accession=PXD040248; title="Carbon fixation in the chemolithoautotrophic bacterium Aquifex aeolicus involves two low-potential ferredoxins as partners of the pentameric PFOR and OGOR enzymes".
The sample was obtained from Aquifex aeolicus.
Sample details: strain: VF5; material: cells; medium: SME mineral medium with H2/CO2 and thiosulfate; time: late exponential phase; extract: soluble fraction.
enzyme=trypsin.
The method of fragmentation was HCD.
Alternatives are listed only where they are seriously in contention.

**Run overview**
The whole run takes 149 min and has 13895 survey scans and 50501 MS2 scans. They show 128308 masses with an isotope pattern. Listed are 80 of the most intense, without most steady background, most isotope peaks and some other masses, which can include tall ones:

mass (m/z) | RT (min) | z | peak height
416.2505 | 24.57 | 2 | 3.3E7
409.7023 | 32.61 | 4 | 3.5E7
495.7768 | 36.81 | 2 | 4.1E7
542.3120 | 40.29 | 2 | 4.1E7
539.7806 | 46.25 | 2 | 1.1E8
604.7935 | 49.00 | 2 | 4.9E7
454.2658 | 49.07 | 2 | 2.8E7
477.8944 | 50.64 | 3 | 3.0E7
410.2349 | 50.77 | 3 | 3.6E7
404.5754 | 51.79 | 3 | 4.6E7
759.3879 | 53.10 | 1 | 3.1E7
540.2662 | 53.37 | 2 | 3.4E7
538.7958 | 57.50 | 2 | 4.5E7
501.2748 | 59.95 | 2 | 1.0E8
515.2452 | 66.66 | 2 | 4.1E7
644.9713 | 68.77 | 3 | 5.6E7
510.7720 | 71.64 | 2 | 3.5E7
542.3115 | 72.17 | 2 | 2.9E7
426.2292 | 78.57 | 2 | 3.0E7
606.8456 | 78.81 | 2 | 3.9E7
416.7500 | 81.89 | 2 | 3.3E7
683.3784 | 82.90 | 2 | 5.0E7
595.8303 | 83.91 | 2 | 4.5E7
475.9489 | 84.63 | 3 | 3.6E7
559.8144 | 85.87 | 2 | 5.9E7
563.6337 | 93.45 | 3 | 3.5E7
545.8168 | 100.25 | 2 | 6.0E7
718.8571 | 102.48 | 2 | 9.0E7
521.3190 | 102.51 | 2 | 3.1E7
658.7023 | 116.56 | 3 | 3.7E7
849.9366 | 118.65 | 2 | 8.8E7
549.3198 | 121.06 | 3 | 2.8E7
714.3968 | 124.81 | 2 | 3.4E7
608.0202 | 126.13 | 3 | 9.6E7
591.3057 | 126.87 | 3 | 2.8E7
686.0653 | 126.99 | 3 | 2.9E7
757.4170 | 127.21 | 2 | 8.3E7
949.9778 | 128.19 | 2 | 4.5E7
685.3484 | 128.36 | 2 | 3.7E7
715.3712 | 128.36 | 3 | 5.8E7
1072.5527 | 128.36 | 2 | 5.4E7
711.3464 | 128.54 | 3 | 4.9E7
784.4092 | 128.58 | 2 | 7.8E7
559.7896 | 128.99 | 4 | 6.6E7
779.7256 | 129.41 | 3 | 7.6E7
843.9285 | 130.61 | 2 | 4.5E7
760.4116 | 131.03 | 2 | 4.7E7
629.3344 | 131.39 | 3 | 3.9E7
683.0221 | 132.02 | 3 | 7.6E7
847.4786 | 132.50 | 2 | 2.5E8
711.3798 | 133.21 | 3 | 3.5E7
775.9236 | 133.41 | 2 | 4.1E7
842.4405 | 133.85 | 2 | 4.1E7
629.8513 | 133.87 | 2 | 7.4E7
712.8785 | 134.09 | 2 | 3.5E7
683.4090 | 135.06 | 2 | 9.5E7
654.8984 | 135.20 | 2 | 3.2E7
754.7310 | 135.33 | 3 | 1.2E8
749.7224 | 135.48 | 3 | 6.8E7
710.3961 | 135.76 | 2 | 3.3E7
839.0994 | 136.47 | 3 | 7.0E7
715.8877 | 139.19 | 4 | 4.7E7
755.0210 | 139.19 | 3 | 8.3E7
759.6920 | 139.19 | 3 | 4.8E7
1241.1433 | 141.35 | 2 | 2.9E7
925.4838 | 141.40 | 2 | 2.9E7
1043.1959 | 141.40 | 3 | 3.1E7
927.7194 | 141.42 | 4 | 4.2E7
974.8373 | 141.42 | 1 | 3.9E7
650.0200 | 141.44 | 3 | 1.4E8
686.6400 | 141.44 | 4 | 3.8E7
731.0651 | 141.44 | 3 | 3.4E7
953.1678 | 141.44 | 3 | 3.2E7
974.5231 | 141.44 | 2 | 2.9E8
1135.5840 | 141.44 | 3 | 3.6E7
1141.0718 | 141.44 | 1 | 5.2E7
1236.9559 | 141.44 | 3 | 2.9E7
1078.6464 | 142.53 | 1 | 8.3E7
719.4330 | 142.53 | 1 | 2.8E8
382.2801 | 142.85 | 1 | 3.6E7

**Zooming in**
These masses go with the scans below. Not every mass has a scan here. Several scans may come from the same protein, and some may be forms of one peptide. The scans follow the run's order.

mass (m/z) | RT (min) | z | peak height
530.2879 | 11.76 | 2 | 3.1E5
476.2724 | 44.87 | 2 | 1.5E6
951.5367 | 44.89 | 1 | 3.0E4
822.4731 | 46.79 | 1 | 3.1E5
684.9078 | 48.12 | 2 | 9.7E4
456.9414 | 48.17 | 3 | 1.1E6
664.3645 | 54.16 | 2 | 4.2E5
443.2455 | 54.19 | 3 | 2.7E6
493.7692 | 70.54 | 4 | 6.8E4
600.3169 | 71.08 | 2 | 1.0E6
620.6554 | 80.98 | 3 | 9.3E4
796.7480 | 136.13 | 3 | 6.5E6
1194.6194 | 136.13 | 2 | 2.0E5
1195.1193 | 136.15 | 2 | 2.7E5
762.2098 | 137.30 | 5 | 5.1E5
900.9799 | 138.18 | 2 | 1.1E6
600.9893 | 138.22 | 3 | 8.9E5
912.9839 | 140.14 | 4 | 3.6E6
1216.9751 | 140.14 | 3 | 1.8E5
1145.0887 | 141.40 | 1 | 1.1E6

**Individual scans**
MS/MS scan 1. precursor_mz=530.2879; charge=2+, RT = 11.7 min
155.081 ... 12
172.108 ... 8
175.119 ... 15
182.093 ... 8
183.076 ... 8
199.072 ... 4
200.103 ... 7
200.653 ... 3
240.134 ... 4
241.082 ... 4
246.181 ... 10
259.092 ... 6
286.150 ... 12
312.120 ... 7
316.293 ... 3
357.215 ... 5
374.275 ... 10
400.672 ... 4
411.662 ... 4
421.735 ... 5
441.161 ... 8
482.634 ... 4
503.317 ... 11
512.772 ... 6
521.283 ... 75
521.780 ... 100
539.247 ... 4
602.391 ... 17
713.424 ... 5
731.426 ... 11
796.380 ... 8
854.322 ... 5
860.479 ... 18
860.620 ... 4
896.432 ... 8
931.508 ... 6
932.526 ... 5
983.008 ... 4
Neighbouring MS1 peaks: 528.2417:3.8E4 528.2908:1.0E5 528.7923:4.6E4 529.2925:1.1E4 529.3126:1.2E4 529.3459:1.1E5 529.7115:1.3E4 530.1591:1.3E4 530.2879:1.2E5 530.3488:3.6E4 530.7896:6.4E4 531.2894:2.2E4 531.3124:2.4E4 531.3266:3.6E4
Annotated peaks: 172.108 [a_2]; 182.093 [b_2-H2O]; 183.076 [b_2-NH3]; 200.103 [b_2]; 241.082 [internal EE-H2O]; 246.181 [y_2]; 259.092 [internal EE]; 312.120 [b_3-NH3]; 357.215 [y_6-H2O++]; 374.275 [y_3]; 421.735 [y_7-H2O++]; 441.161 [b_4-NH3]; 503.317 [y_4]; 521.283 [parent-H2O++]; 521.780 [parent-NH3++]; 539.247 [b_5-H2O]; 602.391 [y_5]; 713.424 [y_6-H2O]; 731.426 [y_6]; 796.380 [b_7-H2O]; 860.479 [y_7]; 896.432 [b_8-NH3]; 931.508 [y_8]
Matches: {"QAEEVEKVK": 0.99}
From: Inosine-5'-monophosphate dehydrogenase (guaB, O67820)

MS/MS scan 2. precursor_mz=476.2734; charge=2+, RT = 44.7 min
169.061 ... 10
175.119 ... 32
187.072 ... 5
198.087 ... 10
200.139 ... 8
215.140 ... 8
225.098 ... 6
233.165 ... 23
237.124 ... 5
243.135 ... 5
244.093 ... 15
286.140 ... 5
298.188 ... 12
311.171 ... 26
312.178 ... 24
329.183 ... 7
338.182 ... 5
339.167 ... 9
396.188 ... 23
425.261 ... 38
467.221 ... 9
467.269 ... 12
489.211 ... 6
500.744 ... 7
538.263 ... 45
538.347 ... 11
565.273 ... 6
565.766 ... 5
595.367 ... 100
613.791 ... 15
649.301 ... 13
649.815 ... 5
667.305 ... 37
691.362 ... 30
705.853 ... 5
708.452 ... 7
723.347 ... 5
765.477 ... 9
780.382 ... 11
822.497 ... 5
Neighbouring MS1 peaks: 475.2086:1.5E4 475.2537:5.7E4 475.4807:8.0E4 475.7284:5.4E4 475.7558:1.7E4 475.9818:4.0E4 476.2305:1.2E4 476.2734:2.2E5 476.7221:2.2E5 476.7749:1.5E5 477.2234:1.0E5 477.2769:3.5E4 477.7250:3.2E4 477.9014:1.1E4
Annotated peaks: 169.061 [b_2-H2O]; 175.119 [y_1]; 187.072 [b_2]; 244.093 [b_3]; 298.188 [y_5++]; 312.178 [y_2]; 339.167 [b_4-H2O]; 396.188 [b_5-H2O]; 425.261 [y_3]; 467.269 [parent-H2O++]; 538.347 [y_4]; 595.367 [y_5]; 708.452 [y_6]; 765.477 [y_7]; 822.497 [y_8]
Matches: {"EGGIGIIHR": 0.99}
From: Inosine-5'-monophosphate dehydrogenase (guaB, O67820)

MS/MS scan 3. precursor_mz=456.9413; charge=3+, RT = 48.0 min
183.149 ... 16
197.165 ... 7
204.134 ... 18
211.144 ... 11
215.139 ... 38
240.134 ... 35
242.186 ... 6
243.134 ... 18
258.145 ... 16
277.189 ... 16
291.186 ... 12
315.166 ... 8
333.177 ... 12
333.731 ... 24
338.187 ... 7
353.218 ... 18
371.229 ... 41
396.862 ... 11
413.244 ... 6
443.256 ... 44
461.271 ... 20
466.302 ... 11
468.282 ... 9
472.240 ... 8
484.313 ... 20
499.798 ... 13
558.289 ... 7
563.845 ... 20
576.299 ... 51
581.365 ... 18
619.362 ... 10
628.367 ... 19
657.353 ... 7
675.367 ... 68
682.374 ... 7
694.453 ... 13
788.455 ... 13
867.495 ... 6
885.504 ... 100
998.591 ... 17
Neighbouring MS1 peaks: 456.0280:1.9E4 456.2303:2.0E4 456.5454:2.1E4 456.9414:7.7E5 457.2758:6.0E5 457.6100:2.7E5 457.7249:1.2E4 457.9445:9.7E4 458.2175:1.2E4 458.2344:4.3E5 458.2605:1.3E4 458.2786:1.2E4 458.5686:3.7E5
Annotated peaks: 183.149 [internal LP-CO]; 204.134 [y_2]; 211.144 [internal LP]; 215.139 [a_2]; 240.134 [internal EK-H2O]; 242.186 [internal KL]; 243.134 [b_2]; 258.145 [internal EK]; 291.186 [b_5++]; 315.166 [y_3-H2O]; 333.177 [y_3]; 338.187 [y_6++]; 353.218 [b_3-H2O]; 371.229 [b_3]; 443.256 [y_8++]; 461.271 [y_4]; 466.302 [b_4-H2O]; 468.282 [internal EKLP]; 472.240 [internal VDKE]; 484.313 [b_4]; 499.798 [y_9++]; 558.289 [y_5-H2O]; 563.845 [y_10++]; 576.299 [y_5]; 581.365 [b_5]; 619.362 [y_11-H2O++]; 628.367 [y_11++]; 657.353 [y_6-H2O]; 675.367 [y_6]; 682.374 [internal PIVDKE]; 694.453 [b_6]; 788.455 [y_7]; 867.495 [y_8-H2O]; 885.504 [y_8]; 998.591 [y_9]
Matches: {"IEKLPIVDKEGK": 0.99}
From: Inosine-5'-monophosphate dehydrogenase (guaB, O67820)

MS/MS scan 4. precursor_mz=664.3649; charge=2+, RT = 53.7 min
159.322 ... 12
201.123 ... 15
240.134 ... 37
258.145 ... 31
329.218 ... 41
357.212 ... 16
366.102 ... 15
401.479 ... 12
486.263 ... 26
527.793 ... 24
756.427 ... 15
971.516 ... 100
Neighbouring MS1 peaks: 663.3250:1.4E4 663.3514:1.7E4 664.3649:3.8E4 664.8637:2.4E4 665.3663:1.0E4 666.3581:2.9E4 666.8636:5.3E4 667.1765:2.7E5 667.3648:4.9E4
Annotated peaks: 201.123 [b_2]; 240.134 [b_3-H2O]; 258.145 [b_3]; 329.218 [a_4]; 357.212 [b_4]; 486.263 [y_8++]; 971.516 [y_8]
Matches: {"ISGVPVVDEERK": 0.90}
From: Inosine-5'-monophosphate dehydrogenase (guaB, O67820)

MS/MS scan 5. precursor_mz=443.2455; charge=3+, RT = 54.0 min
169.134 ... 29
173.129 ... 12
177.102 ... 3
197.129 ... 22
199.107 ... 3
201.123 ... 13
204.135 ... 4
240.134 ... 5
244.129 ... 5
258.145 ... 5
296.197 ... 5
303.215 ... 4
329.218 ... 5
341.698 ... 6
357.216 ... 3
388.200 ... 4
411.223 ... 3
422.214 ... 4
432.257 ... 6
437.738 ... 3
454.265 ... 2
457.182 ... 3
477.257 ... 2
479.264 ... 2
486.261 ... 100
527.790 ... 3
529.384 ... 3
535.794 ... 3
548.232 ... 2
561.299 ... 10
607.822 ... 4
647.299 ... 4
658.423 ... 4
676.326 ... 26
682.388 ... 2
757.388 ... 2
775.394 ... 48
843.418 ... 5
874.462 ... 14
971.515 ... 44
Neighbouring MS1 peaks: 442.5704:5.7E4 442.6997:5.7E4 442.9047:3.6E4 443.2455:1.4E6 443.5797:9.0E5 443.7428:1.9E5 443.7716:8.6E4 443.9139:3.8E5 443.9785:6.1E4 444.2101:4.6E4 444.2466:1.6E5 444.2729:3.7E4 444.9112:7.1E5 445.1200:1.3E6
Same neutral mass as scan 4, in a different charge state and at about the same time. Shared peaks include scan 4's b_2, b_3, b_4, y_8 and y_8++.
Annotated peaks: 169.134 [internal VP-CO]; 173.129 [a_2]; 197.129 [internal VP]; 201.123 [b_2]; 240.134 [b_3-H2O]; 244.129 [internal SGV]; 258.145 [b_3]; 296.197 [internal VPV]; 303.215 [y_2]; 329.218 [a_4]; 357.216 [b_4]; 388.200 [y_6++]; 411.223 [internal PVVD]; 432.257 [y_3]; 437.738 [y_7++]; 454.265 [b_5]; 477.257 [y_8-H2O++]; 486.261 [y_8++]; 535.794 [y_9++]; 561.299 [y_4]; 607.822 [y_11++]; 676.326 [y_5]; 757.388 [y_6-H2O]; 775.394 [y_6]; 874.462 [y_7]; 971.515 [y_8]
Matches: {"ISGVPVVDEERK": 0.99}
From: Inosine-5'-monophosphate dehydrogenase (guaB, O67820)

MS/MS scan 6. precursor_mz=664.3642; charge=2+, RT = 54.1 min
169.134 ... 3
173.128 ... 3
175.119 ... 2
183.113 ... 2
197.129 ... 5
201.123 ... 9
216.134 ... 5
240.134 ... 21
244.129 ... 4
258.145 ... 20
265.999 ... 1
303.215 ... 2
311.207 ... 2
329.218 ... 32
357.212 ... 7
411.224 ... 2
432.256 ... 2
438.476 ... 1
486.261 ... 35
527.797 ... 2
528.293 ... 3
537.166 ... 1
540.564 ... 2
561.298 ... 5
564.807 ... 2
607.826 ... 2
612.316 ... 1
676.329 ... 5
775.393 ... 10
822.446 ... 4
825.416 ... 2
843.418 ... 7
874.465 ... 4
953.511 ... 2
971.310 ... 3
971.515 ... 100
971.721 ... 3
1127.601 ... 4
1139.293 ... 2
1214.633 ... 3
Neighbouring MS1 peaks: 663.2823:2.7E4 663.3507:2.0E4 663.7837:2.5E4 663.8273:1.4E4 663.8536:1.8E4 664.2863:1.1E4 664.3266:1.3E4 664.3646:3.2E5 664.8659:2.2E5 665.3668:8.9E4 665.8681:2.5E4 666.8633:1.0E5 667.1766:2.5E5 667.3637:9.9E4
The same neutral mass as scan 5, in a different charge state and at about the same time. Shared peaks include that scan's y_3, y_4, y_5, y_6, y_7, y_8, y_8++ and y_11++.
Annotated peaks: 169.134 [internal VP-CO]; 173.128 [a_2]; 183.113 [b_2-H2O]; 197.129 [internal VP]; 201.123 [b_2]; 240.134 [b_3-H2O]; 244.129 [internal SGV]; 258.145 [b_3]; 303.215 [y_2]; 329.218 [a_4]; 357.212 [b_4]; 411.224 [internal PVVD]; 432.256 [y_3]; 486.261 [y_8++]; 561.298 [y_4]; 607.826 [y_11++]; 676.329 [y_5]; 775.393 [y_6]; 874.465 [y_7]; 953.511 [y_8-H2O]; 971.515 [y_8]; 1127.601 [y_10]; 1214.633 [y_11]
Matches: {"ISGVPVVDEERK": 0.99}
From: Inosine-5'-monophosphate dehydrogenase (guaB, O67820)

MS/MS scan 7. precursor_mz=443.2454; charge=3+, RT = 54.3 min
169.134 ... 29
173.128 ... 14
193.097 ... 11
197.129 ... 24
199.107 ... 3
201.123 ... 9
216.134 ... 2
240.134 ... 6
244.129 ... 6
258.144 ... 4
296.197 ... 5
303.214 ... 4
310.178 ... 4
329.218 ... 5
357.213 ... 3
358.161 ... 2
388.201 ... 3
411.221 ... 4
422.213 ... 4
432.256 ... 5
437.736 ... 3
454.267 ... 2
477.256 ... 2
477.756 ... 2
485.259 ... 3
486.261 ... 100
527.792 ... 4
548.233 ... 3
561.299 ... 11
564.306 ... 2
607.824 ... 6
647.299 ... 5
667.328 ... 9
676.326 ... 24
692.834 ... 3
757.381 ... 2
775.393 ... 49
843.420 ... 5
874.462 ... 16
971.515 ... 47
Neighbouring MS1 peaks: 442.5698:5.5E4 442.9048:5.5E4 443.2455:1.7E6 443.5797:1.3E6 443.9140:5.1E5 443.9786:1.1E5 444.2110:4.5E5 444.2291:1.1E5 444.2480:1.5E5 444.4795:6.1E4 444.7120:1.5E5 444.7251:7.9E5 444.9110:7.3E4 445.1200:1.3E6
The same precursor as scan 5 and at about the same time. Recurring here: that scan's y_5, y_6, y_6++, y_7, y_7++, y_8, y_8++ and y_11++.
Annotated peaks: 169.134 [internal VP-CO]; 173.128 [a_2]; 197.129 [internal VP]; 201.123 [b_2]; 240.134 [b_3-H2O]; 244.129 [internal SGV]; 258.144 [b_3]; 296.197 [internal VPV]; 303.214 [y_2]; 329.218 [a_4]; 357.213 [b_4]; 388.201 [y_6++]; 411.221 [internal PVVD]; 432.256 [y_3]; 437.736 [y_7++]; 454.267 [b_5]; 477.256 [y_8-H2O++]; 486.261 [y_8++]; 561.299 [y_4]; 564.306 [y_10++]; 607.824 [y_11++]; 676.326 [y_5]; 757.381 [y_6-H2O]; 775.393 [y_6]; 874.462 [y_7]; 971.515 [y_8]
Matches: {"ISGVPVVDEERK": 0.99}
From: Inosine-5'-monophosphate dehydrogenase (guaB, O67820)

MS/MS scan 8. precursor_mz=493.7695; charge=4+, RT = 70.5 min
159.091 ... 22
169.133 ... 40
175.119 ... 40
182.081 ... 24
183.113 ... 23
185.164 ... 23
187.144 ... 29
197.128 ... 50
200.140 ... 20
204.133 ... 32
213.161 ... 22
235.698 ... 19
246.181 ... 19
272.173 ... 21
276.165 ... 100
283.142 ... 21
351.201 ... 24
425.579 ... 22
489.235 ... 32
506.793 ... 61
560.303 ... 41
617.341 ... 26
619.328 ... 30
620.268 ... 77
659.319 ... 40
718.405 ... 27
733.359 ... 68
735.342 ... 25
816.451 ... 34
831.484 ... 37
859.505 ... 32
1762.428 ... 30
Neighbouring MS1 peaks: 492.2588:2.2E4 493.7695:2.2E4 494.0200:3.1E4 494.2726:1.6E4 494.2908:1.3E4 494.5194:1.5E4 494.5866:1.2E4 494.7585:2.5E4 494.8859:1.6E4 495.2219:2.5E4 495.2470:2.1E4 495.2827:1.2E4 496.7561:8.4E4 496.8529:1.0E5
Annotated peaks: 175.119 [y_1]; 276.165 [y_2]; 489.235 [b_5]; 506.793 [y_9++]; 620.268 [b_6]; 733.359 [b_7]; 816.451 [y_7]
Matches: {"KSESGMIINPVTVKPDTR": 0.90}
From: Inosine-5'-monophosphate dehydrogenase (guaB, O67820)

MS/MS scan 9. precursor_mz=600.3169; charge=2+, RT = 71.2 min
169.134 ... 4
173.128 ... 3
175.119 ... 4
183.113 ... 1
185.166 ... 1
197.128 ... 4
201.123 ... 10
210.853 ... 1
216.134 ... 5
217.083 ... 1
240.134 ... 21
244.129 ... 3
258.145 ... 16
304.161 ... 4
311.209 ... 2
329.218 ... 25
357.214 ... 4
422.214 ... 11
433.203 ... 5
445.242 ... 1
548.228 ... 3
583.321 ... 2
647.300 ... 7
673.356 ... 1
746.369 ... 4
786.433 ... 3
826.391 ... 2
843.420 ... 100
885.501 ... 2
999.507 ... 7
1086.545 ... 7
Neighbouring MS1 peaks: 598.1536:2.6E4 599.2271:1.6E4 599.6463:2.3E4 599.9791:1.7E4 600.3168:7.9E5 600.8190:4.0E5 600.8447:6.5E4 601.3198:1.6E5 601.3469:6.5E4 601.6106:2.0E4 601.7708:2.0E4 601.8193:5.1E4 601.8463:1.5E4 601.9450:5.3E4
Against scan 6, the neutral mass is about 128.09 Da lighter. Recurring here: scan 6's b_2, b_3 and b_4. Shifted by that mass: that scan's y_2 to 175.119 (y_1 here), y_3 to 304.161 (y_2 here), y_4 to 433.203 (y_3 here), y_5 to 548.228 (y_4 here), y_6 to 647.300 (y_5 here).
Annotated peaks: 169.134 [internal VP-CO]; 173.128 [a_2]; 175.119 [y_1]; 183.113 [b_2-H2O]; 197.128 [internal VP]; 201.123 [b_2]; 240.134 [b_3-H2O]; 244.129 [internal SGV]; 258.145 [b_3]; 304.161 [y_2]; 329.218 [a_4]; 357.214 [b_4]; 422.214 [y_7++]; 433.203 [y_3]; 548.228 [y_4]; 647.300 [y_5]; 746.369 [y_6]; 826.391 [y_7-NH3]; 843.420 [y_7]; 999.507 [y_9]; 1086.545 [y_10]
Matches: {"ISGVPVVDEER": 0.99}
From: Inosine-5'-monophosphate dehydrogenase (guaB, O67820)

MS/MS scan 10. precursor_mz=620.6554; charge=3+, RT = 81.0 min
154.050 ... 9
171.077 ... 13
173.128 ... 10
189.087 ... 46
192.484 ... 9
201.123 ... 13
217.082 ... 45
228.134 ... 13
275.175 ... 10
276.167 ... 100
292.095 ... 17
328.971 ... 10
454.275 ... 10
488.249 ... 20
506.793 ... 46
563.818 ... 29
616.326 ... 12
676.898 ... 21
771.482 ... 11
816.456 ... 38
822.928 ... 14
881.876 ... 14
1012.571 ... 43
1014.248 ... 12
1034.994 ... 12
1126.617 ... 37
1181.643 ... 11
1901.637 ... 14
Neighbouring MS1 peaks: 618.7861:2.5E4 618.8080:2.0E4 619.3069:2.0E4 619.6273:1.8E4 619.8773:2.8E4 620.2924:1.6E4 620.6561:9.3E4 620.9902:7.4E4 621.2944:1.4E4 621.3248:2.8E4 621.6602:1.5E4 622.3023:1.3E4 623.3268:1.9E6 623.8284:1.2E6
Compared with scan 8, the neutral mass is about 112.10 Da lighter. The peaks in common include scan 8's y_2, y_7 and y_9++.
Annotated peaks: 173.128 [internal VT-CO]; 189.087 [a_2]; 201.123 [internal VT]; 217.082 [b_2]; 228.134 [internal IN]; 276.167 [y_2]; 292.095 [internal SGM[+15.9949]]; 488.249 [y_4]; 506.793 [y_9++]; 563.818 [y_10++]; 676.898 [y_12++]; 816.456 [y_7]; 1012.571 [y_9]; 1126.617 [y_10]
Matches: {"SESGM[+15.9949]IINPVTVKPDTR": 0.90}
From: Inosine-5'-monophosphate dehydrogenase (guaB, O67820)

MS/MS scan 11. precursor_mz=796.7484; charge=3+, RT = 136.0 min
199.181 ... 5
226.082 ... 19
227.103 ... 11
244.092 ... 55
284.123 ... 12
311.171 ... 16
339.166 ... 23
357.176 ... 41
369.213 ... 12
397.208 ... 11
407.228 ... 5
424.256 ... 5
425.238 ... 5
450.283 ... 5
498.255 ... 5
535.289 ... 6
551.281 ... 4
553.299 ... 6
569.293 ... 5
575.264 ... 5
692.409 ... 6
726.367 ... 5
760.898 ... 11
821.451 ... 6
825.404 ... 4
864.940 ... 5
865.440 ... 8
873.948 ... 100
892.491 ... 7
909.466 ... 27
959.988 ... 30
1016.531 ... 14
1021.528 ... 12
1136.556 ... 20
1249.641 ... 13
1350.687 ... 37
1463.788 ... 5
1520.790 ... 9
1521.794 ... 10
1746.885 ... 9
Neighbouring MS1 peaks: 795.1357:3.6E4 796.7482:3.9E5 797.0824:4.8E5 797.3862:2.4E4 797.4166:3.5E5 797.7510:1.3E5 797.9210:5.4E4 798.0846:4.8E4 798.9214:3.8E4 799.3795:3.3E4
Annotated peaks: 226.082 [b_2-H2O]; 227.103 [internal PE]; 244.092 [b_2]; 284.123 [internal PEG]; 339.166 [b_3-H2O]; 357.176 [b_3]; 397.208 [internal PEGI]; 450.283 [y_3]; 498.255 [internal PEGIT]; 553.299 [b_5-H2O]; 692.409 [y_5]; 760.898 [y_13++]; 821.451 [y_6]; 864.940 [y_15-H2O++]; 865.440 [y_15-NH3++]; 873.948 [y_15++]; 892.491 [y_7]; 909.466 [y_16++]; 959.988 [y_17++]; 1016.531 [y_18++]; 1021.528 [y_8]; 1136.556 [y_9]; 1249.641 [y_10]; 1350.687 [y_11]; 1520.790 [y_13]; 1521.794 [y_13 iso1]; 1746.885 [y_15]
Matches: {"ENLITAPEGITLDEAEEIFRK": 0.99}
From: Inosine-5'-monophosphate dehydrogenase (guaB, O67820)

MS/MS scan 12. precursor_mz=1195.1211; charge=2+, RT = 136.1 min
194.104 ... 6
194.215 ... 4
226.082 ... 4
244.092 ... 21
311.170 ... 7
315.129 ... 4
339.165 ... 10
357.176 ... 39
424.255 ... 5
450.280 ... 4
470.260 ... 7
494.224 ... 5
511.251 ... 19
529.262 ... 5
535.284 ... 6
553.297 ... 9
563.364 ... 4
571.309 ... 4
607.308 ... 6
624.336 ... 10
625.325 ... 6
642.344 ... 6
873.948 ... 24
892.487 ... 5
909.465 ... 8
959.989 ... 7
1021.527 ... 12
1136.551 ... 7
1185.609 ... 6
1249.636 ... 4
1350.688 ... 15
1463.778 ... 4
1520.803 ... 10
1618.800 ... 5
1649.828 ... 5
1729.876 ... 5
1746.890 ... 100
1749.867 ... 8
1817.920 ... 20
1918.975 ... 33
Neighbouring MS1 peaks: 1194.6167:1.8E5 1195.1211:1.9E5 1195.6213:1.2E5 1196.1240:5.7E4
Annotated peaks: 226.082 [b_2-H2O]; 244.092 [b_2]; 339.165 [b_3-H2O]; 357.176 [b_3]; 450.280 [y_3]; 470.260 [b_4]; 553.297 [b_5-H2O]; 563.364 [y_4]; 571.309 [b_5]; 624.336 [b_6-H2O]; 625.325 [y_10++]; 642.344 [b_6]; 873.948 [y_15++]; 892.487 [y_7]; 909.465 [y_16++]; 959.989 [y_17++]; 1021.527 [y_8]; 1136.551 [y_9]; 1185.609 [parent-H2O++]; 1249.636 [y_10]; 1350.688 [y_11]; 1463.778 [y_12]; 1520.803 [y_13]; 1649.828 [y_14]; 1729.876 [y_15-NH3]; 1746.890 [y_15]; 1817.920 [y_16]; 1918.975 [y_17]
Matches: {"ENLITAPEGITLDEAEEIFRK as its M+1 isotope": 0.99}
From: Inosine-5'-monophosphate dehydrogenase (guaB, O67820)

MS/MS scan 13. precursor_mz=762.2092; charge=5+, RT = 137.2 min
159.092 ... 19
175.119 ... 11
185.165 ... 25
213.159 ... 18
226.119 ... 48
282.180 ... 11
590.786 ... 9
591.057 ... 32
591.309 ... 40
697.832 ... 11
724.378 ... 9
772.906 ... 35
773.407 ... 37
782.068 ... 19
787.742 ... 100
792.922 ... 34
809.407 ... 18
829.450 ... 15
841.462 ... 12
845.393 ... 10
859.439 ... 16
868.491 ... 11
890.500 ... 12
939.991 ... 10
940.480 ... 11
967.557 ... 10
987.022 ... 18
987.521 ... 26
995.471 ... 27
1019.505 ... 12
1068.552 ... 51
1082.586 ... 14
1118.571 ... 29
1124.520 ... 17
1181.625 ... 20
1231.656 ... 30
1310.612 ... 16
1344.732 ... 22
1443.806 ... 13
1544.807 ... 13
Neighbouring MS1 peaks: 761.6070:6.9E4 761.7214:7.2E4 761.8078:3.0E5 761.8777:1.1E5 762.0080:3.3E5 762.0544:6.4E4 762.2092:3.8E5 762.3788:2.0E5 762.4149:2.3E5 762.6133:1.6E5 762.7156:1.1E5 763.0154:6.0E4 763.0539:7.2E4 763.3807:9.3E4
Annotated peaks: 175.119 [y_1]; 185.165 [internal VL-CO]; 213.159 [internal VL]; 226.119 [internal PQ]; 724.378 [y_12++]; 772.906 [y_13++]; 773.407 [y_13++ iso1]; 787.742 [y_20+++]; 829.450 [y_14++]; 868.491 [y_7]; 967.557 [y_8]; 987.022 [y_17++]; 987.521 [y_17++ iso1]; 1019.505 [b_9]; 1068.552 [y_18++]; 1082.586 [y_9]; 1118.571 [b_10]; 1231.656 [b_11]; 1344.732 [b_12]; 1443.806 [b_13]; 1544.807 [y_13]
Matches: {"IKEGLTFDDVLLVPQYSEVLPHEVDVSTYLTKR as its M+3 isotope": 0.90}
From: Inosine-5'-monophosphate dehydrogenase (guaB, O67820)

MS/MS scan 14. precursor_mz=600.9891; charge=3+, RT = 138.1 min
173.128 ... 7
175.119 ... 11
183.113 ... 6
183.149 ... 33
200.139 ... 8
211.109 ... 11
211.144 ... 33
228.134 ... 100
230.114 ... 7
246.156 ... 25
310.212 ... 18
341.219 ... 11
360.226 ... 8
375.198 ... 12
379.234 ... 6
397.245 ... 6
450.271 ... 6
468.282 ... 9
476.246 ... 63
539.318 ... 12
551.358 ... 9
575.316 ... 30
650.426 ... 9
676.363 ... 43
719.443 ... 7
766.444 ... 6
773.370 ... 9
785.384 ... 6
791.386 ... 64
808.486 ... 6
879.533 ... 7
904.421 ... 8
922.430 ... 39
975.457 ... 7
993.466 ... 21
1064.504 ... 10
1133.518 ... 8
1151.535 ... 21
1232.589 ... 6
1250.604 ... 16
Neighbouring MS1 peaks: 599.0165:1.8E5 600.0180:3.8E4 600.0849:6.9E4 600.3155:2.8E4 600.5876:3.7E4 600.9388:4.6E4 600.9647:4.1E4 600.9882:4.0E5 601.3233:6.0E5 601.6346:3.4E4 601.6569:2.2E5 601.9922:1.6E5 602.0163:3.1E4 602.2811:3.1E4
Annotated peaks: 175.119 [y_1]; 183.149 [internal IP-CO]; 200.139 [a_2]; 211.109 [b_2-NH3]; 211.144 [internal IP]; 228.134 [b_2]; 230.114 [y_4-NH3++]; 246.156 [y_2]; 310.212 [internal PIV]; 341.219 [b_3]; 375.198 [y_3]; 397.245 [internal PIVS]; 468.282 [internal PIVSA]; 476.246 [y_4]; 539.318 [internal PIVSAA]; 551.358 [b_5]; 575.316 [y_5]; 650.426 [b_6]; 676.363 [y_6]; 719.443 [b_7-H2O]; 791.386 [y_7]; 808.486 [b_8]; 879.533 [b_9]; 904.421 [y_8-H2O]; 922.430 [y_8]; 975.457 [y_9-H2O]; 993.466 [y_9]; 1064.504 [y_10]; 1133.518 [y_11-H2O]; 1151.535 [y_11]; 1232.589 [y_12-H2O]; 1250.604 [y_12]
Matches: {"LNIPIVSAAMDTVTEAR": 0.99}
From: Inosine-5'-monophosphate dehydrogenase (guaB, O67820)

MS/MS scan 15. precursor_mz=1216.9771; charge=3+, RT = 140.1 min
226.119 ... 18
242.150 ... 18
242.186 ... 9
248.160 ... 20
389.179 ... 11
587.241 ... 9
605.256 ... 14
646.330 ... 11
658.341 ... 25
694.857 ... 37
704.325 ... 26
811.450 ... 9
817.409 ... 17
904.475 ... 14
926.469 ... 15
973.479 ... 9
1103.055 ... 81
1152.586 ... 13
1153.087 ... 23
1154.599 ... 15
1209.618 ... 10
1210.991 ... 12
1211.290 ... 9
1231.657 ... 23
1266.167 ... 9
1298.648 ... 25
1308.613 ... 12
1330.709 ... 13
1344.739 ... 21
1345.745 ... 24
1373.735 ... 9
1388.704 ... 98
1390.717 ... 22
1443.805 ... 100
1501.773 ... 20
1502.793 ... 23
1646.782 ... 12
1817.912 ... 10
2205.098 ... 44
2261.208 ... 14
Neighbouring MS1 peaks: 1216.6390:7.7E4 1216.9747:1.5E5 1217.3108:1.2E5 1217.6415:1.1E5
Annotated peaks: 226.119 [internal PQ]; 242.186 [b_2]; 248.160 [y_2]; 389.179 [internal PQY]; 605.256 [internal PQYSE]; 646.330 [y_11++]; 694.857 [y_12++]; 704.325 [internal PQYSEV]; 811.450 [y_7]; 904.475 [b_8]; 926.469 [y_8]; 1103.055 [y_19++]; 1152.586 [y_20++]; 1153.087 [y_20++ iso1]; 1154.599 [y_10]; 1231.657 [b_11]; 1344.739 [b_12]; 1345.745 [b_12 iso1]; 1388.704 [y_12]; 1443.805 [b_13]; 1501.773 [y_13]; 2205.098 [y_19]
Matches: {"IKEGLTFDDVLLVPQYSEVLPHEVDVSTYLTK as its M+1 isotope": 0.90}
From: Inosine-5'-monophosphate dehydrogenase (guaB, O67820)

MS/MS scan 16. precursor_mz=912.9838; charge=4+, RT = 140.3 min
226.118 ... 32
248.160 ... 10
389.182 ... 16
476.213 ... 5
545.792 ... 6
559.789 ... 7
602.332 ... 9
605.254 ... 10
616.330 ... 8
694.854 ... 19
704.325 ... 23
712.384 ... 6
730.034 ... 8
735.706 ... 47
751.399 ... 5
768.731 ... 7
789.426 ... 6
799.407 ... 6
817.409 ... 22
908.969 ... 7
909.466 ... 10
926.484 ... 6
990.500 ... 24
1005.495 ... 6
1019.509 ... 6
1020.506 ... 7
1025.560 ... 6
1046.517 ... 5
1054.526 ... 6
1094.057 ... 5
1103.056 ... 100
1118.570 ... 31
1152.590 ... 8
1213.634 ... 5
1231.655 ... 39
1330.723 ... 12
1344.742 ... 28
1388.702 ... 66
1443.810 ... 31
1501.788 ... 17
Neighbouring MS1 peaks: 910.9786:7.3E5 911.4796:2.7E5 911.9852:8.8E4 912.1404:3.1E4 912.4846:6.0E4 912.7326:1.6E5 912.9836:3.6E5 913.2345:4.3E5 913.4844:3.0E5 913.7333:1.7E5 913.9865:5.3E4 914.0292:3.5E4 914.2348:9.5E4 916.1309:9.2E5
Annotated peaks: 226.118 [internal PQ]; 248.160 [y_2]; 389.182 [internal PQY]; 476.213 [internal PQYS]; 559.789 [b_10++]; 605.254 [internal PQYSE]; 616.330 [b_11++]; 694.854 [y_12++]; 704.325 [internal PQYSEV]; 712.384 [y_6]; 735.706 [y_19+++]; 751.399 [y_13++]; 768.731 [y_20+++]; 908.969 [y_16++]; 909.466 [y_16++ iso1]; 926.484 [y_8]; 990.500 [y_17++]; 1019.509 [b_9]; 1020.506 [b_9 iso1]; 1025.560 [y_9]; 1054.526 [y_18++]; 1094.057 [y_19-H2O++]; 1103.056 [y_19++]; 1118.570 [b_10]; 1152.590 [y_20++]; 1213.634 [b_11-H2O]; 1231.655 [b_11]; 1344.742 [b_12]; 1388.702 [y_12]; 1443.810 [b_13]; 1501.788 [y_13]
Matches: {"IKEGLTFDDVLLVPQYSEVLPHEVDVSTYLTK as its M+1 isotope": 0.90}
From: Inosine-5'-monophosphate dehydrogenase (guaB, O67820)

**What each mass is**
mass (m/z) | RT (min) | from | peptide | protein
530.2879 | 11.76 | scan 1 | QAEEVEKVK | guaB
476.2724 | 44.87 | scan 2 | EGGIGIIHR | guaB
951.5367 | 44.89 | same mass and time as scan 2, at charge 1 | EGGIGIIHR | guaB
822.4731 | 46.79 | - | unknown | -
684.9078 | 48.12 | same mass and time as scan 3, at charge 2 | IEKLPIVDKEGK | guaB
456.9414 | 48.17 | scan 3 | IEKLPIVDKEGK | guaB
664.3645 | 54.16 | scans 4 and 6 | ISGVPVVDEERK | guaB
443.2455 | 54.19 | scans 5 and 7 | ISGVPVVDEERK | guaB
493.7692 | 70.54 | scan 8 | KSESGMIINPVTVKPDTR | guaB
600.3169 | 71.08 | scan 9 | ISGVPVVDEER | guaB
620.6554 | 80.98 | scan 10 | SESGM[+15.9949]IINPVTVKPDTR | guaB
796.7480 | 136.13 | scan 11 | ENLITAPEGITLDEAEEIFRK | guaB
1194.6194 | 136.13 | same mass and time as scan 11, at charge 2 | ENLITAPEGITLDEAEEIFRK | guaB
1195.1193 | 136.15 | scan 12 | ENLITAPEGITLDEAEEIFRK as its M+1 isotope | guaB
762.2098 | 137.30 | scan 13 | IKEGLTFDDVLLVPQYSEVLPHEVDVSTYLTKR as its M+3 isotope | guaB
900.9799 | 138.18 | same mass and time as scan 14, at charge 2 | LNIPIVSAAMDTVTEAR | guaB
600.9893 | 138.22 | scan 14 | LNIPIVSAAMDTVTEAR | guaB
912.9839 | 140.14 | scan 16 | IKEGLTFDDVLLVPQYSEVLPHEVDVSTYLTK as its M+1 isotope | guaB
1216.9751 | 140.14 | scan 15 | IKEGLTFDDVLLVPQYSEVLPHEVDVSTYLTK as its M+1 isotope | guaB
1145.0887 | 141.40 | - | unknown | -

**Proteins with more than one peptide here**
- Scans 1, 2, 3, 4, 5, 6, 7, 8, 9, 10, 11, 12, 13, 14, 15 and 16: 11 peptides of Inosine-5'-monophosphate dehydrogenase (guaB, O67820). These scans cover residues 8-40, 43-59, 67-75, 82-108, 121-132, 161-181 and 184-195 of its 490 residues.